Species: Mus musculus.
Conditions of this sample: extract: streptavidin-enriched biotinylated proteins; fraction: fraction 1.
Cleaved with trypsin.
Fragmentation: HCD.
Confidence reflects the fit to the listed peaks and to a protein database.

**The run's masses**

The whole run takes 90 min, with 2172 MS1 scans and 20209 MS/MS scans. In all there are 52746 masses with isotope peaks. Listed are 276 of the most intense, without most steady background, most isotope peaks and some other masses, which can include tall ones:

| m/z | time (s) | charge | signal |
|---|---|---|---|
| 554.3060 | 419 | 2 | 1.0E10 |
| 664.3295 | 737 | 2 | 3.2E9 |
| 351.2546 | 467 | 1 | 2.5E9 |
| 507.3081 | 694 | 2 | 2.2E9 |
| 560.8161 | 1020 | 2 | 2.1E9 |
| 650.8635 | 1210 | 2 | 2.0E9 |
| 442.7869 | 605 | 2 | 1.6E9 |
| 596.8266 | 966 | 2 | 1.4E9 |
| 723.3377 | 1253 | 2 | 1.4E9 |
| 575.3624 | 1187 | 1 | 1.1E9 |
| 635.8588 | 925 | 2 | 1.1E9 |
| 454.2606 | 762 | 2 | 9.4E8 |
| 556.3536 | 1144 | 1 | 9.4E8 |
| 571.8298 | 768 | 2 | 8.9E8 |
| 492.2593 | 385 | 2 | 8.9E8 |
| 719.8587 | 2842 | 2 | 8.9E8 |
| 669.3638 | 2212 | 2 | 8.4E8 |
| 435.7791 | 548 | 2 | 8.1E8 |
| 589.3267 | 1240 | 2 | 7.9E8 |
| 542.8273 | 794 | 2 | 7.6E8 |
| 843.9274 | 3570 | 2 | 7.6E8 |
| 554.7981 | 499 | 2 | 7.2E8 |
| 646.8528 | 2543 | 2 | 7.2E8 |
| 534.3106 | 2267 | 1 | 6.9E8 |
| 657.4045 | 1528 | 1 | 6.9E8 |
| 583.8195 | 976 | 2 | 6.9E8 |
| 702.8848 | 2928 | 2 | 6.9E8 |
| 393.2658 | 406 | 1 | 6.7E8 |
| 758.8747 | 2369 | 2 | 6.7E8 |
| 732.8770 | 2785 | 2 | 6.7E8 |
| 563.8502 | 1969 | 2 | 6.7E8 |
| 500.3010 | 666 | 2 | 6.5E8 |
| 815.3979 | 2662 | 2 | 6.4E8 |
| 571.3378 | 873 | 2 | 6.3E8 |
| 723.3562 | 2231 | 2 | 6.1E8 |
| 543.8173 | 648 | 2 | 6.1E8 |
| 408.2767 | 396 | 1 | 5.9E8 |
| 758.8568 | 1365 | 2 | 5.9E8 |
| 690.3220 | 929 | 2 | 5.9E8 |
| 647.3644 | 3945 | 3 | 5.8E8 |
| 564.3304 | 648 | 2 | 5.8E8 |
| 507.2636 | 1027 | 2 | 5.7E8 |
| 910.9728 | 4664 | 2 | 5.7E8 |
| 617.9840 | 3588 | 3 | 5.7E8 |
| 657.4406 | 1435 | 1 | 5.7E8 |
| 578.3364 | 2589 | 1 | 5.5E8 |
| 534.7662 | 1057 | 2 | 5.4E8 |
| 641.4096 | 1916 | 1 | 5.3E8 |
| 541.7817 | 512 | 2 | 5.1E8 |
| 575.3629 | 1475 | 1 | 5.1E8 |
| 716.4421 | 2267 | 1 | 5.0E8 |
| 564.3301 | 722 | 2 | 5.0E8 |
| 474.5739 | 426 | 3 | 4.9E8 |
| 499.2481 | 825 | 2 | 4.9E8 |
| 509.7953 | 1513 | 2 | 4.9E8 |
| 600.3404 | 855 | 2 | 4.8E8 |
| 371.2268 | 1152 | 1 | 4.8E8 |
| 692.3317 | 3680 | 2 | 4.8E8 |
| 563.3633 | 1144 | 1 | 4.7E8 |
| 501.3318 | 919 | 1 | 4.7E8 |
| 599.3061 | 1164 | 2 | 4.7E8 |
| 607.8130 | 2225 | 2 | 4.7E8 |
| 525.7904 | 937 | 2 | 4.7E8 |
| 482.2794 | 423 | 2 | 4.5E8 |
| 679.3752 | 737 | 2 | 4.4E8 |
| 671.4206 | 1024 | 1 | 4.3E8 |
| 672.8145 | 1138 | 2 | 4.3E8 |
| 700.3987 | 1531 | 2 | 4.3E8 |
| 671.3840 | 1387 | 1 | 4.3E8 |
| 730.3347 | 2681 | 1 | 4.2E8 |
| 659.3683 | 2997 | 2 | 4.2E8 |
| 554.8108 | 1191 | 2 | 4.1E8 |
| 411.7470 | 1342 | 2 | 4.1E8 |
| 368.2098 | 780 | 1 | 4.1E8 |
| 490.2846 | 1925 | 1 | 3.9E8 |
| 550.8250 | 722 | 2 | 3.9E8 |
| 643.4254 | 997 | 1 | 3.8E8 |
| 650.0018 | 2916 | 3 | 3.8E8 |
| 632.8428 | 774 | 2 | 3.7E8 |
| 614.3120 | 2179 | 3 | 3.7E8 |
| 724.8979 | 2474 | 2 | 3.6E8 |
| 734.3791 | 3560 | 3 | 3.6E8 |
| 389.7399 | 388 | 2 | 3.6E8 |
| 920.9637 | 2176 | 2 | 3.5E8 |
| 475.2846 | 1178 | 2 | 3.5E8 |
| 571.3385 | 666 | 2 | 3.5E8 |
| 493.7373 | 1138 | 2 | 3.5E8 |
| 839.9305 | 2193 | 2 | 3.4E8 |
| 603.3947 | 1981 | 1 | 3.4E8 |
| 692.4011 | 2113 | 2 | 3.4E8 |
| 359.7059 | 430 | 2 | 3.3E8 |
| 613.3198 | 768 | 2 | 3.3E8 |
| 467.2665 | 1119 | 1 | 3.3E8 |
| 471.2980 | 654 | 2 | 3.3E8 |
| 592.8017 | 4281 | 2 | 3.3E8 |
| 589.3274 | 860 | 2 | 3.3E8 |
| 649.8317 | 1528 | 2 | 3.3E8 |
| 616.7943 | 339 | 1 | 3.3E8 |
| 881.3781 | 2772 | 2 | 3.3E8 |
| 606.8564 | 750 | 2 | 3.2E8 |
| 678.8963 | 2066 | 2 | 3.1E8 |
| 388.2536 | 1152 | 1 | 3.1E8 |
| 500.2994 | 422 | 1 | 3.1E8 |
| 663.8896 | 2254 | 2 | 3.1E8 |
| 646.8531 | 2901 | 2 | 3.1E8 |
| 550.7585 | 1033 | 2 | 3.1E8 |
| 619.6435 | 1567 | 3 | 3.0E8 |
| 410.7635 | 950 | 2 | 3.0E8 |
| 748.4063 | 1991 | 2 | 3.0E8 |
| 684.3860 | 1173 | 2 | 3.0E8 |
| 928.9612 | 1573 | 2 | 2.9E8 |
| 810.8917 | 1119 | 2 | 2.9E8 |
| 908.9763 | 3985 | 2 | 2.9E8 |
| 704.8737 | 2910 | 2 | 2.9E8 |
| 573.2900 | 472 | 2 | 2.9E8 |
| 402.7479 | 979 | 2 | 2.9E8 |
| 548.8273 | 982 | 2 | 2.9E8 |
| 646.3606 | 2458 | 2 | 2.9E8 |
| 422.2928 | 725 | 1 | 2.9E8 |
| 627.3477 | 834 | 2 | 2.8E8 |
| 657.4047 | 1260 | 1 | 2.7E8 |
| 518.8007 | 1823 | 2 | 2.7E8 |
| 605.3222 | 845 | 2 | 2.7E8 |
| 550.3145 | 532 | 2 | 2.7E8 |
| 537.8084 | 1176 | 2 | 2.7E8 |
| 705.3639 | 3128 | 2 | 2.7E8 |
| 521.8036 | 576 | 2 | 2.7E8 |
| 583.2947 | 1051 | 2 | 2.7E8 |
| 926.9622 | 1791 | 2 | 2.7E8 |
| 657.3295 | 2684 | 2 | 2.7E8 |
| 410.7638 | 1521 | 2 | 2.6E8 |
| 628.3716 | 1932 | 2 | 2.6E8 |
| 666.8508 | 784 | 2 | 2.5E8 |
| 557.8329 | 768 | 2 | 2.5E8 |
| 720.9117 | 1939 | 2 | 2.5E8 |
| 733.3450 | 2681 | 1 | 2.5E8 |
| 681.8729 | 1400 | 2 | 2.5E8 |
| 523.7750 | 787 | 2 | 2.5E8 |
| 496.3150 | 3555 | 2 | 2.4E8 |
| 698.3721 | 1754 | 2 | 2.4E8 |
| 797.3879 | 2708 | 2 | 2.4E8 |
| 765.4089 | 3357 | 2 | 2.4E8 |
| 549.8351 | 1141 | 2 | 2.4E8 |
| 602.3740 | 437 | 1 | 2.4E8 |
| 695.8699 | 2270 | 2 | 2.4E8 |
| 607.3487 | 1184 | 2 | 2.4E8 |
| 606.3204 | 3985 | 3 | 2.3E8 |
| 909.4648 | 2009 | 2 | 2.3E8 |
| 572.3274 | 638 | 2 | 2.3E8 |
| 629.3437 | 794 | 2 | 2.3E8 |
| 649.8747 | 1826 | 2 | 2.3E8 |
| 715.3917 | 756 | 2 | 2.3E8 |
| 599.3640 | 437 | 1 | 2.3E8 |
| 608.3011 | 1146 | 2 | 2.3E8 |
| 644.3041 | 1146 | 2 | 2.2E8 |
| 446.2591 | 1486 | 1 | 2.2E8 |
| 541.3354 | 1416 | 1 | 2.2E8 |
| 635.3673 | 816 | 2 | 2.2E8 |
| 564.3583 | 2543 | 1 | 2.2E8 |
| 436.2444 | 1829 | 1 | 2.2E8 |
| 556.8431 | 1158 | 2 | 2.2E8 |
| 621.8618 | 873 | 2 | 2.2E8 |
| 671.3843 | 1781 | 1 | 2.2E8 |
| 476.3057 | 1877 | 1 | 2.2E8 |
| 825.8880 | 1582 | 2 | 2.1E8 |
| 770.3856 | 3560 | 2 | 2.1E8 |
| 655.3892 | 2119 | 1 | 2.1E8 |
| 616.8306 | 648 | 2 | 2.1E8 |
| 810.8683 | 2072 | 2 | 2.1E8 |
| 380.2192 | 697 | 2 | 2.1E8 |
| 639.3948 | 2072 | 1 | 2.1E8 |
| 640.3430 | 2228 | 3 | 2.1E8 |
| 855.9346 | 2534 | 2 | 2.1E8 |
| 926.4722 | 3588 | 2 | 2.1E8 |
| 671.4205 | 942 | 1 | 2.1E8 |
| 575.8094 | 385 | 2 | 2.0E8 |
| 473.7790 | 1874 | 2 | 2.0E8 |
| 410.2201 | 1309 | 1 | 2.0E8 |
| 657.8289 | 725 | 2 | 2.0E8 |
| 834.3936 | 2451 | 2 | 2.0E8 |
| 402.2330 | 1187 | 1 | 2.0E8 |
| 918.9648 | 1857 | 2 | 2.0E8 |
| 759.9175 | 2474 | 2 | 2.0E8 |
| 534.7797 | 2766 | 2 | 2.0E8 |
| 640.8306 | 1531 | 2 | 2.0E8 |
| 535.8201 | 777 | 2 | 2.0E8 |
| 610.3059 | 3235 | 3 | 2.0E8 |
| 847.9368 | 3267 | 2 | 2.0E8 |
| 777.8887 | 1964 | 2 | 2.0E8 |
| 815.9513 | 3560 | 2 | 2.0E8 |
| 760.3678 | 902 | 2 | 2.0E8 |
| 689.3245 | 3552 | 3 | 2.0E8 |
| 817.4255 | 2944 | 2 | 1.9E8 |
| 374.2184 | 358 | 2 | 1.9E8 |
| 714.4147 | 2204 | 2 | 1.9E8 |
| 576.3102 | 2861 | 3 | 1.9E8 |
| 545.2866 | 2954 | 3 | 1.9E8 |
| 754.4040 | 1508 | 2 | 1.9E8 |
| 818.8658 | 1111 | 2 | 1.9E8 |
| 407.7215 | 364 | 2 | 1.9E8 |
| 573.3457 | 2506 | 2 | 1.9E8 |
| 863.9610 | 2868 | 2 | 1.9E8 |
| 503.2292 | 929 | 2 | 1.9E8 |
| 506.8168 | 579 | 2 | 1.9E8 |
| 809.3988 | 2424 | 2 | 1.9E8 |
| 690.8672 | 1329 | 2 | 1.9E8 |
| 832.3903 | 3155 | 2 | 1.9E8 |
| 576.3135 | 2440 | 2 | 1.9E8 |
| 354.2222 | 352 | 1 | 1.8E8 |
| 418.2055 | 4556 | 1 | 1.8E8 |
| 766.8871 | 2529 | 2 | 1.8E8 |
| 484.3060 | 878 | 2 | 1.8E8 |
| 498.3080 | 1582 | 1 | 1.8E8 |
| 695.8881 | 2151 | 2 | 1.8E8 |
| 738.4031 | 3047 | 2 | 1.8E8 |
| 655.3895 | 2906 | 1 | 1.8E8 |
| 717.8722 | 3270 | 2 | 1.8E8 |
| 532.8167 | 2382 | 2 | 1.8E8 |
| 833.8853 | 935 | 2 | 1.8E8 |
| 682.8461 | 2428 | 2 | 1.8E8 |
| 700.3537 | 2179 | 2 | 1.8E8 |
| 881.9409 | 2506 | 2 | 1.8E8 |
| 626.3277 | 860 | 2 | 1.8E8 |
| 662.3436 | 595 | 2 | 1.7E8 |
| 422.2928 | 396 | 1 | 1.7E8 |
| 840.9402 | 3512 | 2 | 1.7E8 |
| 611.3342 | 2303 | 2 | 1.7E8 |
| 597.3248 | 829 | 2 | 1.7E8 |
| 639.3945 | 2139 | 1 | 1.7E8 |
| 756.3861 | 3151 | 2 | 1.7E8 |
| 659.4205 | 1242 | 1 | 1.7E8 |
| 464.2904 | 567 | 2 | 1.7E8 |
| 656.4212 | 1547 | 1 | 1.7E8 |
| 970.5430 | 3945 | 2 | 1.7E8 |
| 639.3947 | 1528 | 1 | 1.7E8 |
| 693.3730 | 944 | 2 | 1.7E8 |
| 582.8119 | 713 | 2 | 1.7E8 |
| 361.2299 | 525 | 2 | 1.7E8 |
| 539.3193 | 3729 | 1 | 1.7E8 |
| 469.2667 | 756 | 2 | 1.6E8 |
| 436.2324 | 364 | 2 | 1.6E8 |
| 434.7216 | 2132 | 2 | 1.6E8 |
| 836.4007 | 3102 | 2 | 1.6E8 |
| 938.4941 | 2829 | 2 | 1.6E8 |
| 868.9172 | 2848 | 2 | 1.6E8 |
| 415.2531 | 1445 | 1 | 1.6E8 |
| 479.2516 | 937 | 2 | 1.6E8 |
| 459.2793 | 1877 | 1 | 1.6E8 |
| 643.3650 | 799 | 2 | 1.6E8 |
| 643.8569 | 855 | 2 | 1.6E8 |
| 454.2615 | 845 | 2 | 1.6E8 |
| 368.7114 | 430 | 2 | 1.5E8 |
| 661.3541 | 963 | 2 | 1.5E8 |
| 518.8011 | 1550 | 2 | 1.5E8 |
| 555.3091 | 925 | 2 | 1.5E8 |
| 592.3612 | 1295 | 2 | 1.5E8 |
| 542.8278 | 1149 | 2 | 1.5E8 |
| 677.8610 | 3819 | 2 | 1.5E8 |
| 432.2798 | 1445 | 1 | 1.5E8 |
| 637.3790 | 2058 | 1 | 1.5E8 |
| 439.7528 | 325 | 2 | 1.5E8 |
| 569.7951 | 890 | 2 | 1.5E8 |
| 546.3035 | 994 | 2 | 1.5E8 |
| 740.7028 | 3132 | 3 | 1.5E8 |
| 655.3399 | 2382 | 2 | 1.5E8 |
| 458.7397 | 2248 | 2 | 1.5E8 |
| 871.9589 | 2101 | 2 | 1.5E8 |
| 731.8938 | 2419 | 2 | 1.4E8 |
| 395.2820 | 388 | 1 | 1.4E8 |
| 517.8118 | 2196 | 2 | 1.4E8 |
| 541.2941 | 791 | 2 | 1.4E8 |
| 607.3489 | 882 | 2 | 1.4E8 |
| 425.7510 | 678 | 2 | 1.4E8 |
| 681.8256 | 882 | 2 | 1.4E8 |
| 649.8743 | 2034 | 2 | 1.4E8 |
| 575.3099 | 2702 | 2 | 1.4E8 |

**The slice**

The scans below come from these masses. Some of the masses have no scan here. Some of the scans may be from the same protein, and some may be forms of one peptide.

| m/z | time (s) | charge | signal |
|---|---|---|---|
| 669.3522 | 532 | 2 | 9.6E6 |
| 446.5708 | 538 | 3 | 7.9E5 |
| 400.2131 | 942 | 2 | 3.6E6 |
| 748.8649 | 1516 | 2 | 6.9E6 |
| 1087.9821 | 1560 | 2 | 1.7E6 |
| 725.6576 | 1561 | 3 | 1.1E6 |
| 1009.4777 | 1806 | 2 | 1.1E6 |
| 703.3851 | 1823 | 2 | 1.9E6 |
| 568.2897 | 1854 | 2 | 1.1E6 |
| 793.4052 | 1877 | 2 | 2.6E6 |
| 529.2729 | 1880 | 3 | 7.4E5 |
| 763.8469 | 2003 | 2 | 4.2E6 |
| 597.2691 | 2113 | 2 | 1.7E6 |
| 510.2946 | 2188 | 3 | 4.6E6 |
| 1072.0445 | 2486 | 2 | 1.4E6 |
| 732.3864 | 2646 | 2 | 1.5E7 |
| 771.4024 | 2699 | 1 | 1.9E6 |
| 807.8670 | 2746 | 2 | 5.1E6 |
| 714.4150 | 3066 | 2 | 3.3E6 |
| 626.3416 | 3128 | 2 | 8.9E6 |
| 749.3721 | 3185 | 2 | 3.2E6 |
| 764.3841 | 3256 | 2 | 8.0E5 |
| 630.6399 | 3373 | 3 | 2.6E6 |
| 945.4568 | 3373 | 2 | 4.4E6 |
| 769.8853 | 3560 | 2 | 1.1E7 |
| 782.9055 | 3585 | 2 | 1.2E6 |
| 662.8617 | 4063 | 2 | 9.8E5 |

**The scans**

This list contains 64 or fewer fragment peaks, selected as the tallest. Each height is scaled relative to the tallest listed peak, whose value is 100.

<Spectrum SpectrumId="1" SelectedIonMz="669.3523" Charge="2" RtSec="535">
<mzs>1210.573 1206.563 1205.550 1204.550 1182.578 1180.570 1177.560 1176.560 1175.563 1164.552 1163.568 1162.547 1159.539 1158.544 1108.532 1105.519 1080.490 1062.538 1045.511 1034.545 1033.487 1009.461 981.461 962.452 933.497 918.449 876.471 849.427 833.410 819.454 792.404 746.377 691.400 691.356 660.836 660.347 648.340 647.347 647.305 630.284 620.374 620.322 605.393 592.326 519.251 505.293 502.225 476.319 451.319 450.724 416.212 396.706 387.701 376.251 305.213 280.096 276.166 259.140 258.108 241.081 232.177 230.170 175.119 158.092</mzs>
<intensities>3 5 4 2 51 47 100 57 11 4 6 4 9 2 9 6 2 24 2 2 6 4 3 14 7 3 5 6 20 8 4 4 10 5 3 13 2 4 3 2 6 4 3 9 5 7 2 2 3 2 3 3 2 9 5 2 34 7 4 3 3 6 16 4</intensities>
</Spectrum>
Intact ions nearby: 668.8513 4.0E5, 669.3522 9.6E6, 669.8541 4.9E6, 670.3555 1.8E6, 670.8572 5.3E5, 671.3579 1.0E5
Peak labels:
y1 +R	175.12
y2 +T	276.17
y5 +GGE	519.25
y6 +Q	647.31
y7 +V	746.38
y8 +S	833.41
y9 +E	962.45
b1 +[TMTpro]-A	376.25
b2 +E	505.29
b3 +S	592.33
b4 +V	691.40
b5 +Q	819.45
b6 +G	876.47
b7 +G	933.50
b8 +E	1062.54
y1-NH3	158.09
y2-NH3	259.14
y5-NH3	502.23
y6-NH3	630.28
b8-NH3	1045.51
a8	1034.55
precursor-H2O++	660.35
precursor-NH3++	660.84
tag ion	305.21
Sequence: [TMTpro]-AESVQGGETR (99%)

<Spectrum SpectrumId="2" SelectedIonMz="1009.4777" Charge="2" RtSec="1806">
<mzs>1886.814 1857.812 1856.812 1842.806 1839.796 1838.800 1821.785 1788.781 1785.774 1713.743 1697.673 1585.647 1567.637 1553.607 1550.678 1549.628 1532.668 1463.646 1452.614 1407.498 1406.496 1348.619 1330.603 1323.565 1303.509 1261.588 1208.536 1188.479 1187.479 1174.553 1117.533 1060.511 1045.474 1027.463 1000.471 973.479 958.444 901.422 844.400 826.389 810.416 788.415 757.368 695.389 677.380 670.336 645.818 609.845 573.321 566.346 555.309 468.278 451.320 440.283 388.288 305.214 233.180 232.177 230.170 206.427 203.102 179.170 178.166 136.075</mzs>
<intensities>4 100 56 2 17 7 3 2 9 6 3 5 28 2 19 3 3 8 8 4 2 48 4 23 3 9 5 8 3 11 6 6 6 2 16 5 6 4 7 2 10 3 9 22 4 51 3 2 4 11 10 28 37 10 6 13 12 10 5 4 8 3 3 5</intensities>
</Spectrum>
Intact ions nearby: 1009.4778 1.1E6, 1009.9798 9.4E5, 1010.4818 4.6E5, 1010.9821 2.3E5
Peak labels:
y1 +K[TMTpro]	451.32
y2 +D	566.35
y3 +E	695.39
y4 +D	810.42
y5 +Y	973.48
y6 +S	1060.51
y7 +G	1117.53
y8 +G	1174.55
y9 +S	1261.59
y10 +S	1348.62
y11 +N[Deamidated]	1463.65
y12 +S	1550.68
b1 +[TMTpro]-Y	468.28
b2 +S	555.31
b3 +N[Deamidated]	670.34
b4 +S	757.37
b5 +S	844.40
b6 +G	901.42
b7 +G	958.44
b8 +S	1045.47
b9 +Y	1208.54
b10 +D	1323.57
b11 +E	1452.61
b12 +D	1567.64
y3-H2O	677.38
y10-H2O	1330.60
y12-H2O	1532.67
b5-H2O	826.39
b8-H2O	1027.46
b12-H2O	1549.63
a1	440.28
precursor-H2O++	1000.47
imm(Y)	136.08
tag ion	305.21
Sequence: [TMTpro]-YSN[Deamidated]SSGGSYDEDK[TMTpro] (99%)

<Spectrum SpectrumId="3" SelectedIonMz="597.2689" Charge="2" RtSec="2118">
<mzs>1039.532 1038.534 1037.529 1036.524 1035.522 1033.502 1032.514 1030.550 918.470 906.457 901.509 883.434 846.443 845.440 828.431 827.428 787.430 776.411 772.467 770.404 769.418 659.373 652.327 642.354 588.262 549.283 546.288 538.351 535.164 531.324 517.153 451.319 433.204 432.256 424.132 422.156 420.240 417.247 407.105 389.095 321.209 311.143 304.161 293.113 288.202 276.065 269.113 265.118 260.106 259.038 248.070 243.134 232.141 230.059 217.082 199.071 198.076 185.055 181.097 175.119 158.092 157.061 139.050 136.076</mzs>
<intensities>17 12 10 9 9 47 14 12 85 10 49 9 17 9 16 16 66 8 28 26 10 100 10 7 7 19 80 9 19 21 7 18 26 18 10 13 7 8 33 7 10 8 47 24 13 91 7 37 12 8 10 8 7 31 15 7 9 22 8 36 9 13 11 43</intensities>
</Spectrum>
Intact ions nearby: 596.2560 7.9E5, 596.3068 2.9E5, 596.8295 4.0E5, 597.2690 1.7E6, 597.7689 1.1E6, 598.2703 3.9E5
Peak labels:
y1 +R	175.12
y2 +E	304.16
y3 +E	433.20
y4 +L	546.29
y5 +I	659.37
y6 +Q	787.43
y7 +M	918.47
y8 +D	1033.50
b2 +C[Carbamidomethyl]D	276.07
b3 +M	407.11
b4 +Q	535.16
y1-NH3	158.09
y6-H2O	769.42
y6-NH3	770.40
b3-H2O	389.10
b4-H2O	517.15
a2	248.07
precursor-H2O++	588.26
LE internal	243.13
MQ internal	260.11
Sequence: C[Carbamidomethyl]DMQILEER (99%)

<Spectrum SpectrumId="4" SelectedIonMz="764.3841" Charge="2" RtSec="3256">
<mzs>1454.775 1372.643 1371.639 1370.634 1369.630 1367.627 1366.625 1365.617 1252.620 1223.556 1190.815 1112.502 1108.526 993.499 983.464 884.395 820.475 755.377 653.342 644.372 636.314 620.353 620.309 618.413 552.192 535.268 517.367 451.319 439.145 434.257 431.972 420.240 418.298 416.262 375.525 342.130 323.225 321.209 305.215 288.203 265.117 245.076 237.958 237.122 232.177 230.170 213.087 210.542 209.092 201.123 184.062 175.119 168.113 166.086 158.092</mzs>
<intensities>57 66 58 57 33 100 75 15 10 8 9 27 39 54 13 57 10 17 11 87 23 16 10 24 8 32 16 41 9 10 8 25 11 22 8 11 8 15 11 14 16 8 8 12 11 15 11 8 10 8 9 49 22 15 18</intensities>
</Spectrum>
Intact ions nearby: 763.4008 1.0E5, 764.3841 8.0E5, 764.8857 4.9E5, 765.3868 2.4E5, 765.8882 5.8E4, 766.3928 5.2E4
Peak labels:
y1 +R	175.12
y2 +L	288.20
y3 +Q	416.26
y5 +VE	644.37
y8 +FSD	993.50
y9 +D	1108.53
b1 +[TMTpro]-D	420.24
b2 +D	535.27
b5 +FSD	884.40
b6 +V	983.46
b7 +E	1112.50
y1-NH3	158.09
precursor-H2O++	755.38
tag ion	305.22
Sequence: [TMTpro]-DDFSDVEQLR (99%)

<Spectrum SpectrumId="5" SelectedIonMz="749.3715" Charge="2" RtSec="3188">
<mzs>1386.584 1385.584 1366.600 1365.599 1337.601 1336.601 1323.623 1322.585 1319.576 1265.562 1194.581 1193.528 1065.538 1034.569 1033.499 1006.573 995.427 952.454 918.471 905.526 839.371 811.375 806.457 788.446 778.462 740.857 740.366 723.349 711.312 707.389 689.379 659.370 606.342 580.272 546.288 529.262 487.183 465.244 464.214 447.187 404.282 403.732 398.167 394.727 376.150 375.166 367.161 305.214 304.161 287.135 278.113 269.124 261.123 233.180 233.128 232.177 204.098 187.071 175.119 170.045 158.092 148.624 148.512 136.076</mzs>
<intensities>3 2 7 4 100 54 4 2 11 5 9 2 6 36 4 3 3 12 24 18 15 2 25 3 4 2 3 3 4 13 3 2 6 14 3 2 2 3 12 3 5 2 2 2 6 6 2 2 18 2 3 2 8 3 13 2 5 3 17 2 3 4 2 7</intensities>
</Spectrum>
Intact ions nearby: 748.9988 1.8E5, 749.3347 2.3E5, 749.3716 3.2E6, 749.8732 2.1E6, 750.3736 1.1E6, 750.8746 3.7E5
Relative to scan 3, this peptide measures about 304.21 Da heavier. Recurring here: scan 3's y1, y2, y4, y5, y7 and y8. Shifted by that mass: scan 3's b2 to 580.27, b3 to 711.31, b4 to 839.37.
Peak labels:
y1 +R	175.12
y2 +E	304.16
y4 +LE	546.29
y5 +I	659.37
y7 +MQ	918.47
y8 +D	1033.50
b1 +[TMTpro]-C[Carbamidomethyl]	465.24
b2 +D	580.27
b3 +M	711.31
b4 +Q	839.37
b5 +I	952.45
b6 +L	1065.54
b7 +E	1194.58
b8 +E	1323.62
y1-NH3	158.09
y2-NH3	287.14
y4-NH3	529.26
a4	811.38
precursor-H2O++	740.37
precursor-NH3++	740.86
tag ion	305.21
Sequence: [TMTpro]-C[Carbamidomethyl]DMQILEER (99%)

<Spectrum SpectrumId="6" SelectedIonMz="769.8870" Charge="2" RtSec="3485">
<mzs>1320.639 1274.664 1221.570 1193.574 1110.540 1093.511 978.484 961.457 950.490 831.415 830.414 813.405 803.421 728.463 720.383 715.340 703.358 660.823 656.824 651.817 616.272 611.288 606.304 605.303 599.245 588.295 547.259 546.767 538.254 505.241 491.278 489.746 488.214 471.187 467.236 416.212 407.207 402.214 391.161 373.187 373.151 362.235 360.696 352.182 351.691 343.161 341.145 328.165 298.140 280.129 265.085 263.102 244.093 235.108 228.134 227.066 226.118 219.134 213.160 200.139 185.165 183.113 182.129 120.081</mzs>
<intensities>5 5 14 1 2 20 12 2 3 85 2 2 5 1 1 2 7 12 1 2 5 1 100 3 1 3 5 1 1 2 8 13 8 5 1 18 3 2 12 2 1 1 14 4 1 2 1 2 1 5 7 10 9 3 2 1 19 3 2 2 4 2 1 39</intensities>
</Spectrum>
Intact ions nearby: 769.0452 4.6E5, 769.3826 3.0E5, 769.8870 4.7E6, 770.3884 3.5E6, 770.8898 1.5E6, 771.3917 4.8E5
Peak labels:
y2 +IS	219.13
b1 +[TMTpro]-G	362.24
b2 +E	491.28
b3 +D	606.30
b4 +P	703.36
b5 +Q	831.42
b6 +F	978.48
b7 +D	1093.51
b8 +Q	1221.57
b9 +V	1320.64
b3-H2O	588.30
b5-H2O	813.41
b6-NH3	961.46
a5	803.42
a6	950.49
a8	1193.57
VI-CO internal	185.17
QV-CO internal	200.14
VI internal	213.16
PQ internal	226.12
QV internal	228.13
FD-CO internal	235.11
DQ internal	244.09
FD internal	263.10
DPQ internal	341.15
DQV internal	343.16
PQF internal	373.19
QFD internal	391.16
DPQF internal	488.21
PQFDQ internal	616.27
PQFDQV internal	715.34
imm(F)	120.08
Sequence: [TMTpro]-GEDPQFDQVIS (99%)

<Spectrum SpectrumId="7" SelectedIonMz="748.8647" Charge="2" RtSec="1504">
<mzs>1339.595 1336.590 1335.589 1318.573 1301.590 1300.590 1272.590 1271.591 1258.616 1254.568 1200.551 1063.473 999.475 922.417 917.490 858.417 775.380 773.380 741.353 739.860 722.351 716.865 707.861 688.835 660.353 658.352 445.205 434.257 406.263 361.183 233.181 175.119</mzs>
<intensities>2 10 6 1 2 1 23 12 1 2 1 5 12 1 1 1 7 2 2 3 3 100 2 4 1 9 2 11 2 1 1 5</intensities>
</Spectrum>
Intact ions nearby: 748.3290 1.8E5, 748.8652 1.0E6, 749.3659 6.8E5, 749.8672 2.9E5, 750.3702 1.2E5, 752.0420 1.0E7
Peak labels:
y1 +R	175.12
y3 +GE	361.18
y6 +M[Oxidation]IT	722.35
y9 +PED	1063.47
b1 +[TMTpro]-E	434.26
b3 +PE	660.35
b4 +D	775.38
b5 +M[Oxidation]	922.42
y4-NH3	445.21
y6-CH4SO	658.35
y7-CH4SO	773.38
y9-CH4SO	999.48
b5-CH4SO	858.42
b9-CH4SO	1258.62
a1	406.26
precursor-CH4SO++	716.87
precursor-H2O++	739.86
Sequence: [TMTpro]-EPEDM[Oxidation]ITGER (99%)

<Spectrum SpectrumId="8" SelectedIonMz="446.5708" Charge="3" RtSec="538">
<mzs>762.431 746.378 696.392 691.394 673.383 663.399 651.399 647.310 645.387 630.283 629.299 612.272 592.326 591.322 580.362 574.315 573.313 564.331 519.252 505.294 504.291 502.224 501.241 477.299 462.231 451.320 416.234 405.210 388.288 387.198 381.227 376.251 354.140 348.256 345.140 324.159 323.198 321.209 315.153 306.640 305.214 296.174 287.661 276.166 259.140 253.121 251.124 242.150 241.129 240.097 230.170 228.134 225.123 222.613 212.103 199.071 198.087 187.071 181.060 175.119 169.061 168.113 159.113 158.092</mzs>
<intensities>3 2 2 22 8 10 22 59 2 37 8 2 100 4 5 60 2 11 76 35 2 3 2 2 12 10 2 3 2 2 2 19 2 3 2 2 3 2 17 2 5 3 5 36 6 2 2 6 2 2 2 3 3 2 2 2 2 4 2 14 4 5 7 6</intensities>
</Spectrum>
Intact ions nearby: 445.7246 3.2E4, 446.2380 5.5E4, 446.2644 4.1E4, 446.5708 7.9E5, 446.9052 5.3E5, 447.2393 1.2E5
The same neutral mass as scan 1, at another charge and at about the same time. Recurring here: scan 1's b2, b3, b4, y1, y2, y5, y6 and y7.
Peak labels:
y1 +R	175.12
y2 +T	276.17
y3 +E	405.21
y4 +G	462.23
y5 +G	519.25
y6 +Q	647.31
y6++	324.16
y7 +V	746.38
b1 +[TMTpro]-A	376.25
b2 +E	505.29
b3 +S	592.33
b4 +V	691.39
y1-NH3	158.09
y2-NH3	259.14
y3-H2O	387.20
y4-H2O++	222.61
y5-H2O	501.24
y5-NH3	502.22
y5-H2O++	251.12
y6-H2O	629.30
y6-NH3	630.28
y6-H2O++	315.15
b3-H2O	574.32
b4-H2O	673.38
a1	348.26
a2	477.30
a3	564.33
a4	663.40
GE-H2O internal	169.06
GE internal	187.07
VQ internal	228.13
GGET internal	345.14
tag ion	305.21
Sequence: [TMTpro]-AESVQGGETR (99%)

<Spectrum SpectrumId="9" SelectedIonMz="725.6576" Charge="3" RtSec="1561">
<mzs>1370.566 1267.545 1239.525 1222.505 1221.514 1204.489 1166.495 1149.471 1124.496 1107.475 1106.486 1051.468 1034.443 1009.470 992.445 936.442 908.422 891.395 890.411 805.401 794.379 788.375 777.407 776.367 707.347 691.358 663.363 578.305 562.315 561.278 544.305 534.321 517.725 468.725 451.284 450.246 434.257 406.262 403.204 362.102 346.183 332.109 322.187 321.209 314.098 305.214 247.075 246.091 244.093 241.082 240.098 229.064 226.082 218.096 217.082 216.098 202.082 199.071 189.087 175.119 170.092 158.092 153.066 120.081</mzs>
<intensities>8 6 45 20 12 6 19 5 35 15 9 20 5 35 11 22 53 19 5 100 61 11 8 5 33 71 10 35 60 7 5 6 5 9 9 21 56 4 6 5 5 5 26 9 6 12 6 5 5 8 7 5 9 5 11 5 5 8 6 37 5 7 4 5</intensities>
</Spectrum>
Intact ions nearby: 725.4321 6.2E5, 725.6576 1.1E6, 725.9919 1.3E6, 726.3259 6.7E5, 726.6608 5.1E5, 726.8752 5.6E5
Peak labels:
y1 +R	175.12
y2 +F	322.19
y3 +Q	450.25
y4 +Q	578.31
y5 +E	707.35
y6 +S	794.38
y7 +N	908.42
y8 +T	1009.47
y9 +D	1124.50
y10 +D	1239.53
y11 +M	1370.57
b1 +[TMTpro]-E	434.26
b2 +Q	562.32
b3 +E	691.36
b4 +N	805.40
b5 +M	936.44
b6 +D	1051.47
b7 +D	1166.50
b8 +T	1267.55
y1-NH3	158.09
y4-NH3	561.28
y6-H2O	776.37
y7-H2O	890.41
y7-NH3	891.40
y8-NH3	992.45
y9-H2O	1106.49
y9-NH3	1107.48
y10-H2O	1221.51
y10-NH3	1222.51
b2-H2O	544.31
b4-NH3	788.38
b6-NH3	1034.44
b7-NH3	1149.47
a1	406.26
a2	534.32
a3	663.36
a4	777.41
DT-CO internal	189.09
DT-H2O internal	199.07
NS internal	202.08
TN internal	216.10
DT internal	217.08
NM-CO internal	218.10
EN-H2O internal	226.08
EN internal	244.09
NM internal	246.09
MD internal	247.08
DDT-H2O internal	314.10
DDT internal	332.11
MDD internal	362.10
imm(F)	120.08
tag ion	305.21
Sequence: [TMTpro]-EQENMDDTNSEQQFR (99%)

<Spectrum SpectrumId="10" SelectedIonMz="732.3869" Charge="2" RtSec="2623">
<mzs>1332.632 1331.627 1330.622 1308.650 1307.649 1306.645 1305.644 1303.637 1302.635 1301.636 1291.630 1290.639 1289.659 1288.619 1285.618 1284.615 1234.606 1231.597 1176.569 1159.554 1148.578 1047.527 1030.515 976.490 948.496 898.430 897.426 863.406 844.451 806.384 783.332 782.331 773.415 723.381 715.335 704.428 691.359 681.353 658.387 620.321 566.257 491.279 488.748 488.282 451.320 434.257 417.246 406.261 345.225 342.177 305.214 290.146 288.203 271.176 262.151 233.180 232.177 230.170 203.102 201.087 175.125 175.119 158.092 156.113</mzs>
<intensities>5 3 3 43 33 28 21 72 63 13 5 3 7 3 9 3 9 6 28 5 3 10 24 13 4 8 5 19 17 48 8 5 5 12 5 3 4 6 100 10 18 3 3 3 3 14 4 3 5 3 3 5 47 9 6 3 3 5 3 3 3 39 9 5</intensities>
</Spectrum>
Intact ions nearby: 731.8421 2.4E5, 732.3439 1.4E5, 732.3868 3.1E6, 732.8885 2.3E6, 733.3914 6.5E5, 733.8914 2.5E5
Peak labels:
y1 +R	175.12
y2 +L	288.20
y3 +E	417.25
y4 +A	488.28
y6 +GI	658.39
y7 +D	773.42
y8 +A	844.45
y10 +GE	1030.52
b1 +[TMTpro]-E	434.26
b2 +G	491.28
b3 +E	620.32
b4 +A	691.36
b5 +D	806.38
b6 +G	863.41
b7 +I	976.49
b8 +A	1047.53
b9 +E	1176.57
b10 +L	1289.66
y1-NH3	158.09
y2-NH3	271.18
a1	406.26
a7	948.50
a9	1148.58
precursor-H2O++	723.38
EA internal	201.09
tag ion	305.21
Sequence: [TMTpro]-EGEADGIAELR (99%)

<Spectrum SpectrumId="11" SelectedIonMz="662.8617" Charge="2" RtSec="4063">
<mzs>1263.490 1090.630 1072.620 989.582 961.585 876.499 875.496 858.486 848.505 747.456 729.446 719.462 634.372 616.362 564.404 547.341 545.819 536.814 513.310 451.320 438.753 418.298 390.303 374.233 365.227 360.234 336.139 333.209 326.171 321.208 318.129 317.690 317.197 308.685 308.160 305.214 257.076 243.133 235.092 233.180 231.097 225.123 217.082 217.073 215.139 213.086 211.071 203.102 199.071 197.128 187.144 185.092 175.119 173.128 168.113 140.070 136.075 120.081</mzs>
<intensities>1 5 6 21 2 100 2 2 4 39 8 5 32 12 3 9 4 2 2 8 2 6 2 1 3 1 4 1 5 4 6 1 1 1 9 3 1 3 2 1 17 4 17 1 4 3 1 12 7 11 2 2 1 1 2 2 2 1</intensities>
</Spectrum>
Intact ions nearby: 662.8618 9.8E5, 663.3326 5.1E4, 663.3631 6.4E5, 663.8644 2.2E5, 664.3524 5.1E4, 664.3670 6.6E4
Peak labels:
y2 +ES	235.09
y3 +T	336.14
b1 +[TMTpro]-L	418.30
b2 +E	547.34
b3 +S	634.37
b4 +I	747.46
b5 +E	876.50
b6 +I	989.58
b7 +T	1090.63
y2-H2O	217.08
y3-H2O	318.13
b3-H2O	616.36
b4-H2O	729.45
b5-H2O	858.49
b7-H2O	1072.62
a1	390.30
a4	719.46
a5	848.51
a6	961.59
IT-CO internal	187.14
IT-H2O internal	197.13
TE-CO internal	203.10
TE-H2O internal	213.09
IT internal	215.14
IE-H2O internal	225.12
TE internal	231.10
IE internal	243.13
tag ion	305.21
Sequence: [TMTpro]-LESIEITES (99%)

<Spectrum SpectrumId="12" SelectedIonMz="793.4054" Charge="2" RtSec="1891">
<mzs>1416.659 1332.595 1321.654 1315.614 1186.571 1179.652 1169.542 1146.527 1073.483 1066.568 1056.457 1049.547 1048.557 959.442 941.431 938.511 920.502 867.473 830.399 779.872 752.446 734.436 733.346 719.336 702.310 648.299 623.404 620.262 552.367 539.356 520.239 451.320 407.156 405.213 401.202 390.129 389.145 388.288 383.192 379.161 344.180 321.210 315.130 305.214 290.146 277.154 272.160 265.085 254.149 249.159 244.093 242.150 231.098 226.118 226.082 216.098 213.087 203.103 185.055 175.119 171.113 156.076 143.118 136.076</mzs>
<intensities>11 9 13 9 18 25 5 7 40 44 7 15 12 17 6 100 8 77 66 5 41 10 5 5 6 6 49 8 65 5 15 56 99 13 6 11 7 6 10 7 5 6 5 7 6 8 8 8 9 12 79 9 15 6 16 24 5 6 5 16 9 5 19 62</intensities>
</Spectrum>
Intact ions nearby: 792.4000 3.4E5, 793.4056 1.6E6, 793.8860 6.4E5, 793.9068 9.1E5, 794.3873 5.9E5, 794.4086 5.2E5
Peak labels:
y1 +K[TMTpro]	451.32
y2 +T	552.37
y3 +A	623.40
y4 +E	752.45
y5 +D	867.47
y6 +A	938.51
y7 +Q	1066.57
y8 +L	1179.65
b2 +NE	244.09
b3 +Y	407.16
b4 +L	520.24
b5 +Q	648.30
b6 +A	719.34
y4-H2O	734.44
y6-H2O	920.50
y7-H2O	1048.56
y7-NH3	1049.55
b2-H2O	226.08
b3-H2O	389.15
b3-NH3	390.13
b6-NH3	702.31
a2	216.10
a3	379.16
LQ internal	242.15
YL-CO internal	249.16
YL internal	277.15
QAD internal	315.13
YLQ internal	405.21
imm(Y)	136.08
tag ion	305.21
Sequence: NEYLQADEATK[TMTpro] (99%)

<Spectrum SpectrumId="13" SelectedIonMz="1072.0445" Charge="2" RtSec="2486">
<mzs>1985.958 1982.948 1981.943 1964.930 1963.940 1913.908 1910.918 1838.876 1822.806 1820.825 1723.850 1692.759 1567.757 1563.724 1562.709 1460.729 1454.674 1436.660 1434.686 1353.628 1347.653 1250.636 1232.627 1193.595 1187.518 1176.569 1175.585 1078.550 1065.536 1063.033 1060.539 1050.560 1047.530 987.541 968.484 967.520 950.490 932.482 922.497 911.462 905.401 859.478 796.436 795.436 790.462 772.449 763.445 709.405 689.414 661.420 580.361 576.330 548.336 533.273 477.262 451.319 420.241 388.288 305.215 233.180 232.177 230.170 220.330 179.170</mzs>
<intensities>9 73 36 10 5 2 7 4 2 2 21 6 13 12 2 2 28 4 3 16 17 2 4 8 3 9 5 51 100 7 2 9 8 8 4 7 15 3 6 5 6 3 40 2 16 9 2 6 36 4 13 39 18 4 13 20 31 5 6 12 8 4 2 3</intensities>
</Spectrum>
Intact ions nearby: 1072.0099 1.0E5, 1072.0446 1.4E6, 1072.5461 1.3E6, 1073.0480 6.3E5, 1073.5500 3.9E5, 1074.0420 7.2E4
Peak labels:
y1 +K[TMTpro]	451.32
y2 +E	580.36
y3 +E	709.41
y4 +S	796.44
y5 +D	911.46
y6 +G	968.48
y7 +P	1065.54
y7++	533.27
y8 +Q	1193.60
y9 +C[Carbamidomethyl]	1353.63
y10 +T	1454.67
y11 +I	1567.76
y13 +GV	1723.85
b1 +[TMTpro]-D	420.24
b2 +G	477.26
b3 +V	576.33
b4 +I	689.41
b5 +T	790.46
b6 +C[Carbamidomethyl]	950.49
b7 +Q	1078.55
b9 +PG	1232.63
b10 +D	1347.65
b11 +S	1434.69
b12 +E	1563.72
b13 +E	1692.76
y7-H2O	1047.53
y8-NH3	1176.57
y10-H2O	1436.66
b5-H2O	772.45
b6-H2O	932.48
b7-H2O	1060.54
a3	548.34
a4	661.42
a6	922.50
a7	1050.56
precursor-H2O++	1063.03
tag ion	305.22
Sequence: [TMTpro]-DGVITC[Carbamidomethyl]QPGDSEEK[TMTpro] (99%)

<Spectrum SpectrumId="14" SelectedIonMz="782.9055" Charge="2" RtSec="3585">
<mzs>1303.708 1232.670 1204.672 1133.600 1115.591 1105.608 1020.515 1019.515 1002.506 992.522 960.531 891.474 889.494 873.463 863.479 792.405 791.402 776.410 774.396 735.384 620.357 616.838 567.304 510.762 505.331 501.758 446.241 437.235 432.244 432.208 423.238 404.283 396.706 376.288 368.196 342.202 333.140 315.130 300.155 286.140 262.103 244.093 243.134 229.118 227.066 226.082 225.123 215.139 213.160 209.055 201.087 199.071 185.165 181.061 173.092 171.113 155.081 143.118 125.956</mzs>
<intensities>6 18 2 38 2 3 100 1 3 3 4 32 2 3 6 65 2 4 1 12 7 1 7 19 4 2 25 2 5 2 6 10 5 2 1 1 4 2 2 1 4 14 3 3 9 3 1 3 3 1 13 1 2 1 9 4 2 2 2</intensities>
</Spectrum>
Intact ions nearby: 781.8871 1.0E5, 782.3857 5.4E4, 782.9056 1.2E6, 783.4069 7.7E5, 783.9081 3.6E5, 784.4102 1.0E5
Peak labels:
y2 +EN	262.10
y3 +A	333.14
y4 +V	432.21
b1 +[TMTpro]-V	404.28
b2 +T	505.33
b3 +D	620.36
b4 +D	735.38
b5 +G	792.41
b6 +V	891.47
b7 +E	1020.52
b8 +L	1133.60
b9 +V	1232.67
b10 +A	1303.71
y2-H2O	244.09
y3-H2O	315.13
b6-H2O	873.46
b7-H2O	1002.51
b8-H2O	1115.59
a1	376.29
a6	863.48
a7	992.52
a8	1105.61
a9	1204.67
precursor-NH3++	774.40
VA-CO internal	143.12
VA internal	171.11
AE-CO internal	173.09
LV-CO internal	185.17
AE internal	201.09
LV internal	213.16
EL-CO internal	215.14
EL-H2O internal	225.12
VE internal	229.12
EL internal	243.13
GVE internal	286.14
VAE internal	300.16
VEL internal	342.20
Sequence: [TMTpro]-VTDDGVELVAEN (99%)

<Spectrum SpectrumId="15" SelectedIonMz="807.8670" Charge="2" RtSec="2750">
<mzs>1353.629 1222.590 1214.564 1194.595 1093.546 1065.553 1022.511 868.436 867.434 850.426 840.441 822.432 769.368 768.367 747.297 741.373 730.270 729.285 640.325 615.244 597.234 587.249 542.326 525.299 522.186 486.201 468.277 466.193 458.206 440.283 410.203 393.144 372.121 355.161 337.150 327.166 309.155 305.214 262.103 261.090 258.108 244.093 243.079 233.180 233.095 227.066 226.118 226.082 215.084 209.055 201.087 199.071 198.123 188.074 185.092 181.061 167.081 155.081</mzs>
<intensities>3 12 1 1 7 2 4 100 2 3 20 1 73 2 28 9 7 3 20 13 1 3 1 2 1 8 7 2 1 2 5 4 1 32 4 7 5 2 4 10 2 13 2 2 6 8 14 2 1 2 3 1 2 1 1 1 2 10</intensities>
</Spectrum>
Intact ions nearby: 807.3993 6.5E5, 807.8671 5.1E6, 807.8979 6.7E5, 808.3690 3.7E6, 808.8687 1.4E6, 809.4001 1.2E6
Peak labels:
y2 +EN	262.10
y3 +M	393.14
y4 +E	522.19
y7 +PGA	747.30
b1 +[TMTpro]-Y	468.28
b2 +G	525.30
b3 +D	640.33
b4 +E	769.37
b5 +V	868.44
b7 +PG	1022.51
b8 +A	1093.55
b9 +E	1222.59
b10 +M	1353.63
y2-H2O	244.09
y7-H2O	729.29
y7-NH3	730.27
b5-H2O	850.43
a1	440.28
a4	741.37
a5	840.44
a8	1065.55
a9	1194.60
PG internal	155.08
AE internal	201.09
PGA internal	226.12
EM-CO internal	233.10
EM-H2O internal	243.08
GAE internal	258.11
EM internal	261.09
PGAE internal	355.16
PGAEM internal	486.20
PGAEME internal	615.24
tag ion	305.21
Sequence: [TMTpro]-YGDEVPGAEMEN (99%)

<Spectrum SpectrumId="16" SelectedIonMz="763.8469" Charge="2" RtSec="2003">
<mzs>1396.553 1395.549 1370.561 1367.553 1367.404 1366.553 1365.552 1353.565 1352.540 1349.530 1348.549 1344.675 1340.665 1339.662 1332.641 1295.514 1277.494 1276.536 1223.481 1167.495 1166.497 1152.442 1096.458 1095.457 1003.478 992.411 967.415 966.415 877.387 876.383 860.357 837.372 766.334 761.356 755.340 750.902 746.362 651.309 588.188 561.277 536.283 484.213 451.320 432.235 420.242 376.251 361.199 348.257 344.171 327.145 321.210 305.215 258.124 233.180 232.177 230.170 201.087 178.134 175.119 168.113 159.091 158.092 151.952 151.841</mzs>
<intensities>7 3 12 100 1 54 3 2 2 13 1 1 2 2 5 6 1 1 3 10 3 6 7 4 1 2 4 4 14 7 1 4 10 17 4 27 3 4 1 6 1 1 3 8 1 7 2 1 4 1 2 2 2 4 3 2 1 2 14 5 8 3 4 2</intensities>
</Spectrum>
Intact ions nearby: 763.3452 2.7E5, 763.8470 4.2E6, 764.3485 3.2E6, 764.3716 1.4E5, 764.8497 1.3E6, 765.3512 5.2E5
Peak labels:
y1 +R	175.12
y2 +W	361.20
y3 +A	432.24
y4 +E	561.28
y6 +AE	761.36
y7 +D	876.38
b1 +[TMTpro]-A	376.25
b2 +C[Carbamidomethyl]	536.28
b3 +D	651.31
b4 +D	766.33
b5 +A	837.37
b6 +E	966.42
b7 +E	1095.46
b8 +A	1166.50
y1-NH3	158.09
y2-NH3	344.17
a1	348.26
precursor-NH3++	755.34
imm(W)	159.09
tag ion	305.22
b6 13C	967.42
Sequence: [TMTpro]-AC[Carbamidomethyl]DDAEEAWR (99%)

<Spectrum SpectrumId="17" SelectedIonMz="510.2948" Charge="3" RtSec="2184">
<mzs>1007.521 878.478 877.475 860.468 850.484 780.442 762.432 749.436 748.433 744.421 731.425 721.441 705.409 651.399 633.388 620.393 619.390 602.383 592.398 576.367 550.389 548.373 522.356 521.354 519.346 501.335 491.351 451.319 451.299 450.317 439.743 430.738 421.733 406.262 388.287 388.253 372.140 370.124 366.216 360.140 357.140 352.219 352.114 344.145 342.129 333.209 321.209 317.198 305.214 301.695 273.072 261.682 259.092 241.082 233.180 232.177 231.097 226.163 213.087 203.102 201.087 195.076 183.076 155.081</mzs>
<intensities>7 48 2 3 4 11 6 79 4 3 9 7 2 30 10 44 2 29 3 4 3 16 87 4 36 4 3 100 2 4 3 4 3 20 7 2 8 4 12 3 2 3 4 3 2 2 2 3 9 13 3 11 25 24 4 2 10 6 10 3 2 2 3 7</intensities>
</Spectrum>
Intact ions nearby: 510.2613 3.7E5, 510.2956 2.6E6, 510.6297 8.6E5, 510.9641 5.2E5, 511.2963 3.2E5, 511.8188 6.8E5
Peak labels:
y1 +K[TMTpro]	451.32
y1++	226.16
y2 +A	522.36
y2++	261.68
y3 +E	651.40
y4 +E	780.44
b1 +[TMTpro]-T	406.26
b2 +L	519.35
b3 +T	620.39
b4 +E	749.44
b5 +E	878.48
b6 +E	1007.52
y3-H2O	633.39
y3-H2O++	317.20
y4-H2O	762.43
b2-H2O	501.34
b3-H2O	602.38
b4-H2O	731.43
b5-H2O	860.47
a2	491.35
a3	592.40
a4	721.44
a5	850.48
EA-H2O internal	183.08
EA internal	201.09
TE-CO internal	203.10
TE-H2O internal	213.09
TE internal	231.10
EE-H2O internal	241.08
EE internal	259.09
TEE-H2O internal	342.13
TEE internal	360.14
tag ion	305.21
Sequence: [TMTpro]-TLTEEEAK[TMTpro] (99%)

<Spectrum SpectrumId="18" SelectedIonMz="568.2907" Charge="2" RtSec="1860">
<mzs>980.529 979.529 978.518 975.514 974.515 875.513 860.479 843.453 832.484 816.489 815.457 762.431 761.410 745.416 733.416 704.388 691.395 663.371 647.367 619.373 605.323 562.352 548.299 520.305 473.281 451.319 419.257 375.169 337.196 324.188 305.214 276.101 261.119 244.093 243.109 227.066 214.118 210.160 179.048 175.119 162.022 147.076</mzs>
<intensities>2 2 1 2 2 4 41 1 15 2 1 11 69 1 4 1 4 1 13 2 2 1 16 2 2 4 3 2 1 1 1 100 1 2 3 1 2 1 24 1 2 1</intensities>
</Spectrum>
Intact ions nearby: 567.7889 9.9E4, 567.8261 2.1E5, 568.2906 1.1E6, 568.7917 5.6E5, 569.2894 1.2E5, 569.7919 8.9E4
Peak labels:
y1 +C[Carbamidomethyl]	179.05
y2 +P	276.10
y3 +V	375.17
b1 +[TMTpro]-N	419.26
b2 +E	548.30
b3 +V	647.37
b4 +N	761.41
b5 +V	860.48
b5-NH3	843.45
a2	520.31
a3	619.37
a4	733.42
a5	832.48
VN internal	214.12
tag ion	305.21
Sequence: [TMTpro]-NEVNVPC[Carbamidomethyl] (99%)

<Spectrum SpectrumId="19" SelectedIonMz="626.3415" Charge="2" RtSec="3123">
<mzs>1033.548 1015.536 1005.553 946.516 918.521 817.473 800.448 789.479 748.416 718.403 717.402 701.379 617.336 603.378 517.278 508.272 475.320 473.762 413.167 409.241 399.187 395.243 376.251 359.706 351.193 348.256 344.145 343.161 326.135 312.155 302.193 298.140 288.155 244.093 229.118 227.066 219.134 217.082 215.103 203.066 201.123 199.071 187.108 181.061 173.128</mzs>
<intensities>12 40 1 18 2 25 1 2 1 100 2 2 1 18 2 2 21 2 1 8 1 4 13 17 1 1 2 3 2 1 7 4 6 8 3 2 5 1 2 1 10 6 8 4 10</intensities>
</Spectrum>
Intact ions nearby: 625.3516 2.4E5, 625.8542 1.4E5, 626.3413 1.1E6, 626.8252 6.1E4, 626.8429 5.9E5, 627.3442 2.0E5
Peak labels:
y2 +LS	219.13
b1 +[TMTpro]-A	376.25
b2 +V	475.32
b3 +Q	603.38
b4 +D	718.40
b5 +V	817.47
b6 +E	946.52
b7 +S	1033.55
y2-H2O	201.12
y3-H2O	288.16
b4-NH3	701.38
b5-NH3	800.45
b7-H2O	1015.54
a1	348.26
a5	789.48
a6	918.52
a7	1005.55
precursor-H2O++	617.34
DV-CO internal	187.11
ES-H2O internal	199.07
DV internal	215.10
ES internal	217.08
VE internal	229.12
QD internal	244.09
DVE-H2O internal	326.14
VQD internal	343.16
DVE internal	344.15
Sequence: [TMTpro]-AVQDVESLS (99%)

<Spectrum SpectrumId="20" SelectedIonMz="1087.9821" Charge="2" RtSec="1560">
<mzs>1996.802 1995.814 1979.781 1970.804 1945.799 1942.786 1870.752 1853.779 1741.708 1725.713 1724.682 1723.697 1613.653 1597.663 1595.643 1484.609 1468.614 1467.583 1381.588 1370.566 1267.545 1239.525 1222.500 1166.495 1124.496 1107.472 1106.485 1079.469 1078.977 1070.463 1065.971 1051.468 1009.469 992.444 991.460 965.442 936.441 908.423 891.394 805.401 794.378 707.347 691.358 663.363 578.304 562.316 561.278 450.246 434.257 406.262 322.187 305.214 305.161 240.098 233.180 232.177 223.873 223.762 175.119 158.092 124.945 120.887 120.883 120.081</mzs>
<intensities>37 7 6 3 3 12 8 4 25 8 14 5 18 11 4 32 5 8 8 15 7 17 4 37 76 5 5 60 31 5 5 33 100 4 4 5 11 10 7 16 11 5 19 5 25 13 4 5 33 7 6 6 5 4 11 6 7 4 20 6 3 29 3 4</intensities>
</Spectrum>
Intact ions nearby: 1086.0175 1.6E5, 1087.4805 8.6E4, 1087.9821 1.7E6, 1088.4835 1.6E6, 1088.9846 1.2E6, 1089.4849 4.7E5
The same neutral mass as scan 9, at another charge and at about the same time. The peaks in common include scan 9's y4, y5, y6, y7, y8, y9, y10 and y11.
Peak labels:
y1 +R	175.12
y2 +F	322.19
y3 +Q	450.25
y4 +Q	578.30
y5 +E	707.35
y6 +S	794.38
y7 +N	908.42
y8 +T	1009.47
y9 +D	1124.50
y10 +D	1239.53
y11 +M	1370.57
y12 +N	1484.61
y13 +E	1613.65
y14 +Q	1741.71
b1 +[TMTpro]-E	434.26
b2 +Q	562.32
b3 +E	691.36
b4 +N	805.40
b5 +M	936.44
b6 +D	1051.47
b7 +D	1166.50
b8 +T	1267.55
b9 +N	1381.59
b10 +S	1468.61
b11 +E	1597.66
b12 +Q	1725.71
b13 +Q	1853.78
y1-NH3	158.09
y2-NH3	305.16
y4-NH3	561.28
y7-NH3	891.39
y8-H2O	991.46
y8-NH3	992.44
y9-H2O	1106.49
y9-NH3	1107.47
y10-NH3	1222.50
y12-NH3	1467.58
y13-H2O	1595.64
y14-H2O	1723.70
y14-NH3	1724.68
a1	406.26
a3	663.36
precursor-H2O++	1078.98
precursor-NH3++	1079.47
imm(F)	120.08
tag ion	305.21
Sequence: [TMTpro]-EQENMDDTNSEQQFR (99%)

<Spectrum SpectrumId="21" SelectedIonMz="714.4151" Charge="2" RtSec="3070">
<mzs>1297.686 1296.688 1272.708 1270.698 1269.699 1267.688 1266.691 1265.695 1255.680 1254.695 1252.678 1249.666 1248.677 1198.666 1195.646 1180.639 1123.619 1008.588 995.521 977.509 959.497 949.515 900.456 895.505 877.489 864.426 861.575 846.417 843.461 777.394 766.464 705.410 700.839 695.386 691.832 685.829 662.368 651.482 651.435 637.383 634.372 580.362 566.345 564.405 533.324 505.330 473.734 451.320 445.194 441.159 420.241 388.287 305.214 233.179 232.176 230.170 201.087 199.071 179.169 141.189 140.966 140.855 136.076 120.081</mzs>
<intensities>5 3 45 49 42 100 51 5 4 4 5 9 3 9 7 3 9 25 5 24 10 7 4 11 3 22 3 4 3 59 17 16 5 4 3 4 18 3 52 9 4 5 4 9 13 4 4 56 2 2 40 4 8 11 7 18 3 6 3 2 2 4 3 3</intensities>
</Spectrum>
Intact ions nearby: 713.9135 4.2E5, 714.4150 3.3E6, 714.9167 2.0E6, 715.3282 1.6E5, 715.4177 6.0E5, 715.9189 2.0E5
Peak labels:
y1 +K[TMTpro]	451.32
y2 +I	564.41
y3 +S	651.44
y4 +D	766.46
y5 +E	895.51
y6 +I	1008.59
b1 +[TMTpro]-D	420.24
b2 +I	533.32
b3 +E	662.37
b4 +D	777.39
b5 +S	864.43
b6 +I	977.51
y5-H2O	877.49
b5-H2O	846.42
b6-H2O	959.50
a2	505.33
a3	634.37
a6	949.52
precursor-H2O++	705.41
IEDS internal	445.19
tag ion	305.21
Sequence: [TMTpro]-DIEDSIK[TMTpro] (99%)

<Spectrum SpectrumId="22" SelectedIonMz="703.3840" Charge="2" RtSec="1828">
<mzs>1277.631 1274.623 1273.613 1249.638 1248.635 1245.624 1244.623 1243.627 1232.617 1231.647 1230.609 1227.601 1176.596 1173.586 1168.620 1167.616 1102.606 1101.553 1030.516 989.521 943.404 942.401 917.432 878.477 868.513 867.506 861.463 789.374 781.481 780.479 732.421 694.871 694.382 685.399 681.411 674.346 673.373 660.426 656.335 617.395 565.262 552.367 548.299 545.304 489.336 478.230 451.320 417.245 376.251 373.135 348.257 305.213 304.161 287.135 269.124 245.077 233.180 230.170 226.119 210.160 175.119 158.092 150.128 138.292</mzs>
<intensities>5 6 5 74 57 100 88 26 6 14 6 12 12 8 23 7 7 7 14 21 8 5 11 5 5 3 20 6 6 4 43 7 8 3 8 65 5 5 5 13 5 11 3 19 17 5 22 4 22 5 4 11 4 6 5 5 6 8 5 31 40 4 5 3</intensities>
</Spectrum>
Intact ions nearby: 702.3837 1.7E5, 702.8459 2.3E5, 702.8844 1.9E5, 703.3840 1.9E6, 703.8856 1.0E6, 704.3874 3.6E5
Peak labels:
y1 +R	175.12
y2 +E	304.16
y3 +L	417.25
y4 +Q	545.30
y5 +E	674.35
y6 +D	789.37
y7 +Q	917.43
y8 +I	1030.52
b1 +[TMTpro]-A	376.25
b2 +I	489.34
b3 +Q	617.40
b4 +D	732.42
b5 +E	861.46
b6 +Q	989.52
b7 +L	1102.61
b8 +E	1231.65
y1-NH3	158.09
y2-NH3	287.14
y5-H2O	656.34
a1	348.26
precursor-H2O++	694.38
precursor-NH3++	694.87
QDE internal	373.14
tag ion	305.21
Sequence: [TMTpro]-AIQDEQLER (99%)

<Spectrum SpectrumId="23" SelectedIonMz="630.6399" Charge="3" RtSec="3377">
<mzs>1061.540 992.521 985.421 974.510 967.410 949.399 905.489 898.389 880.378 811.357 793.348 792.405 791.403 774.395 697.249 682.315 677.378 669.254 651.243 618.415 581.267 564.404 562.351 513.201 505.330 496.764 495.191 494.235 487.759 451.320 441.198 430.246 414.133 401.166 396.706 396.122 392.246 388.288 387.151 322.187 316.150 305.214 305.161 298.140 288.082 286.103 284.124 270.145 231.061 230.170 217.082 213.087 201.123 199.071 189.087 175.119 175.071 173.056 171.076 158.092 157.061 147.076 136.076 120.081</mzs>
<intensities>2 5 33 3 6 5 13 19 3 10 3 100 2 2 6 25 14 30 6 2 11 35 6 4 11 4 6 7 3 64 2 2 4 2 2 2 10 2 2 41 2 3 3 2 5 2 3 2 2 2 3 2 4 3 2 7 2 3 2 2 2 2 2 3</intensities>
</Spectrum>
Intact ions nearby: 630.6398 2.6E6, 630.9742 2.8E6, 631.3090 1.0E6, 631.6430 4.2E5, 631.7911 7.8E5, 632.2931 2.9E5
Peak labels:
y1 +R	175.12
y2 +F	322.19
y4 +GD	494.24
y5 +S	581.27
y6 +T	682.32
y7 +E	811.36
y8 +S	898.39
y9 +S	985.42
b1 +[TMTpro]-S	392.25
b2 +L	505.33
b3 +G	562.35
b4 +D	677.38
b5 +D	792.41
b6 +I	905.49
b7 +S	992.52
y1-NH3	158.09
y2-NH3	305.16
y7-H2O	793.35
y8-H2O	880.38
y9-H2O	967.41
b5-H2O	774.40
b7-H2O	974.51
b8-H2O	1061.54
SS-CO internal	147.08
SS-H2O internal	157.06
TS-H2O internal	171.08
GD internal	173.06
SS internal	175.07
TS internal	189.09
SE-H2O internal	199.07
IS internal	201.12
SE internal	217.08
DD internal	231.06
GDD internal	288.08
DIS-H2O internal	298.14
DIS internal	316.15
LGDD internal	401.17
imm(F)	120.08
tag ion	305.21
Sequence: [TMTpro]-SLGDDISSETSGDFR (99%)

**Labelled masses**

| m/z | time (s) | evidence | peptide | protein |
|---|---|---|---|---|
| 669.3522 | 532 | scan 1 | [TMTpro]-AESVQGGETR | Rnf14 |
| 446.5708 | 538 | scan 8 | [TMTpro]-AESVQGGETR | Rnf14 |
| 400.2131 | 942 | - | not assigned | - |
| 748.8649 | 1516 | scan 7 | [TMTpro]-EPEDM[Oxidation]ITGER | Fry |
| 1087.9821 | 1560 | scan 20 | [TMTpro]-EQENMDDTNSEQQFR | Fry |
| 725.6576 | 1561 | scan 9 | [TMTpro]-EQENMDDTNSEQQFR | Fry |
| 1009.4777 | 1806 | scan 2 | [TMTpro]-YSN[Deamidated]SSGGSYDEDK[TMTpro] | Fry |
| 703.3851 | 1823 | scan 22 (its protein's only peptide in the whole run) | [TMTpro]-AIQDEQLER | Tmem266 (rests on one peptide) |
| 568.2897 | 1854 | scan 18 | [TMTpro]-NEVNVPC[Carbamidomethyl] | Fry |
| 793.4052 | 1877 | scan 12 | NEYLQADEATK[TMTpro] | Rnf14 |
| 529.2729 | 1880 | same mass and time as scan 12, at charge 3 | NEYLQADEATK[TMTpro] | Rnf14 |
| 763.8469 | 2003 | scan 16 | [TMTpro]-AC[Carbamidomethyl]DDAEEAWR | Fry |
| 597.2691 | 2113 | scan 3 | C[Carbamidomethyl]DMQILEER | Fry |
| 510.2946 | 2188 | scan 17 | [TMTpro]-TLTEEEAK[TMTpro] | Fry |
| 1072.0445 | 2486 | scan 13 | [TMTpro]-DGVITC[Carbamidomethyl]QPGDSEEK[TMTpro] | Fry |
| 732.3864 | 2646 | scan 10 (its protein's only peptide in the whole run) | [TMTpro]-EGEADGIAELR | Elac1 (rests on one peptide) |
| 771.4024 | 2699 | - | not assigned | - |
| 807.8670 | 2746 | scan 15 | [TMTpro]-YGDEVPGAEMEN | Fry |
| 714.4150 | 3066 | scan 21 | [TMTpro]-DIEDSIK[TMTpro] | Anxa3 |
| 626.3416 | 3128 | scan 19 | [TMTpro]-AVQDVESLS | Rnf14 |
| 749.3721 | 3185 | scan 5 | [TMTpro]-C[Carbamidomethyl]DMQILEER | Fry |
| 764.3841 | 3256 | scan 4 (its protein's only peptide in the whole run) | [TMTpro]-DDFSDVEQLR | Ndfip2 (rests on one peptide) |
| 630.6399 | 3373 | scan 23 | [TMTpro]-SLGDDISSETSGDFR | Anxa3 |
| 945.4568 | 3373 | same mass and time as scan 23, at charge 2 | [TMTpro]-SLGDDISSETSGDFR | Anxa3 |
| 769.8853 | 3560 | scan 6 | [TMTpro]-GEDPQFDQVIS | Fry |
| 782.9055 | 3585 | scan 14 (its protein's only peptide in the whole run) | [TMTpro]-VTDDGVELVAEN | Fbxl16 (rests on one peptide) |
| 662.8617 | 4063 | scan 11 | [TMTpro]-LESIEITES | Fry |

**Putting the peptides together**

- Scans 1, 8, 12 and 19: 3 peptides of E3 ubiquitin-protein ligase RNF14 (Rnf14, Q9JI90). These scans cover residues 28-37, 188-196 and 363-373 of its 485 residues.
- Scans 2, 3, 5, 6, 7, 9, 11, 13, 15, 16, 17, 18 and 20: 11 peptides of Protein furry homolog (Fry, E9Q8I9). These scans cover residues 101-111, 330-336, 541-548, 589-598, 977-985, 1426-1437, 1576-1588, 2450-2464, 2502-2510, 2683-2692 and 2817-2830 of its 3020 residues.
- Scans 21 and 23: 2 peptides of Annexin A3 (Anxa3, O35639). These scans cover residues 139-153 and 223-229 of its 323 residues.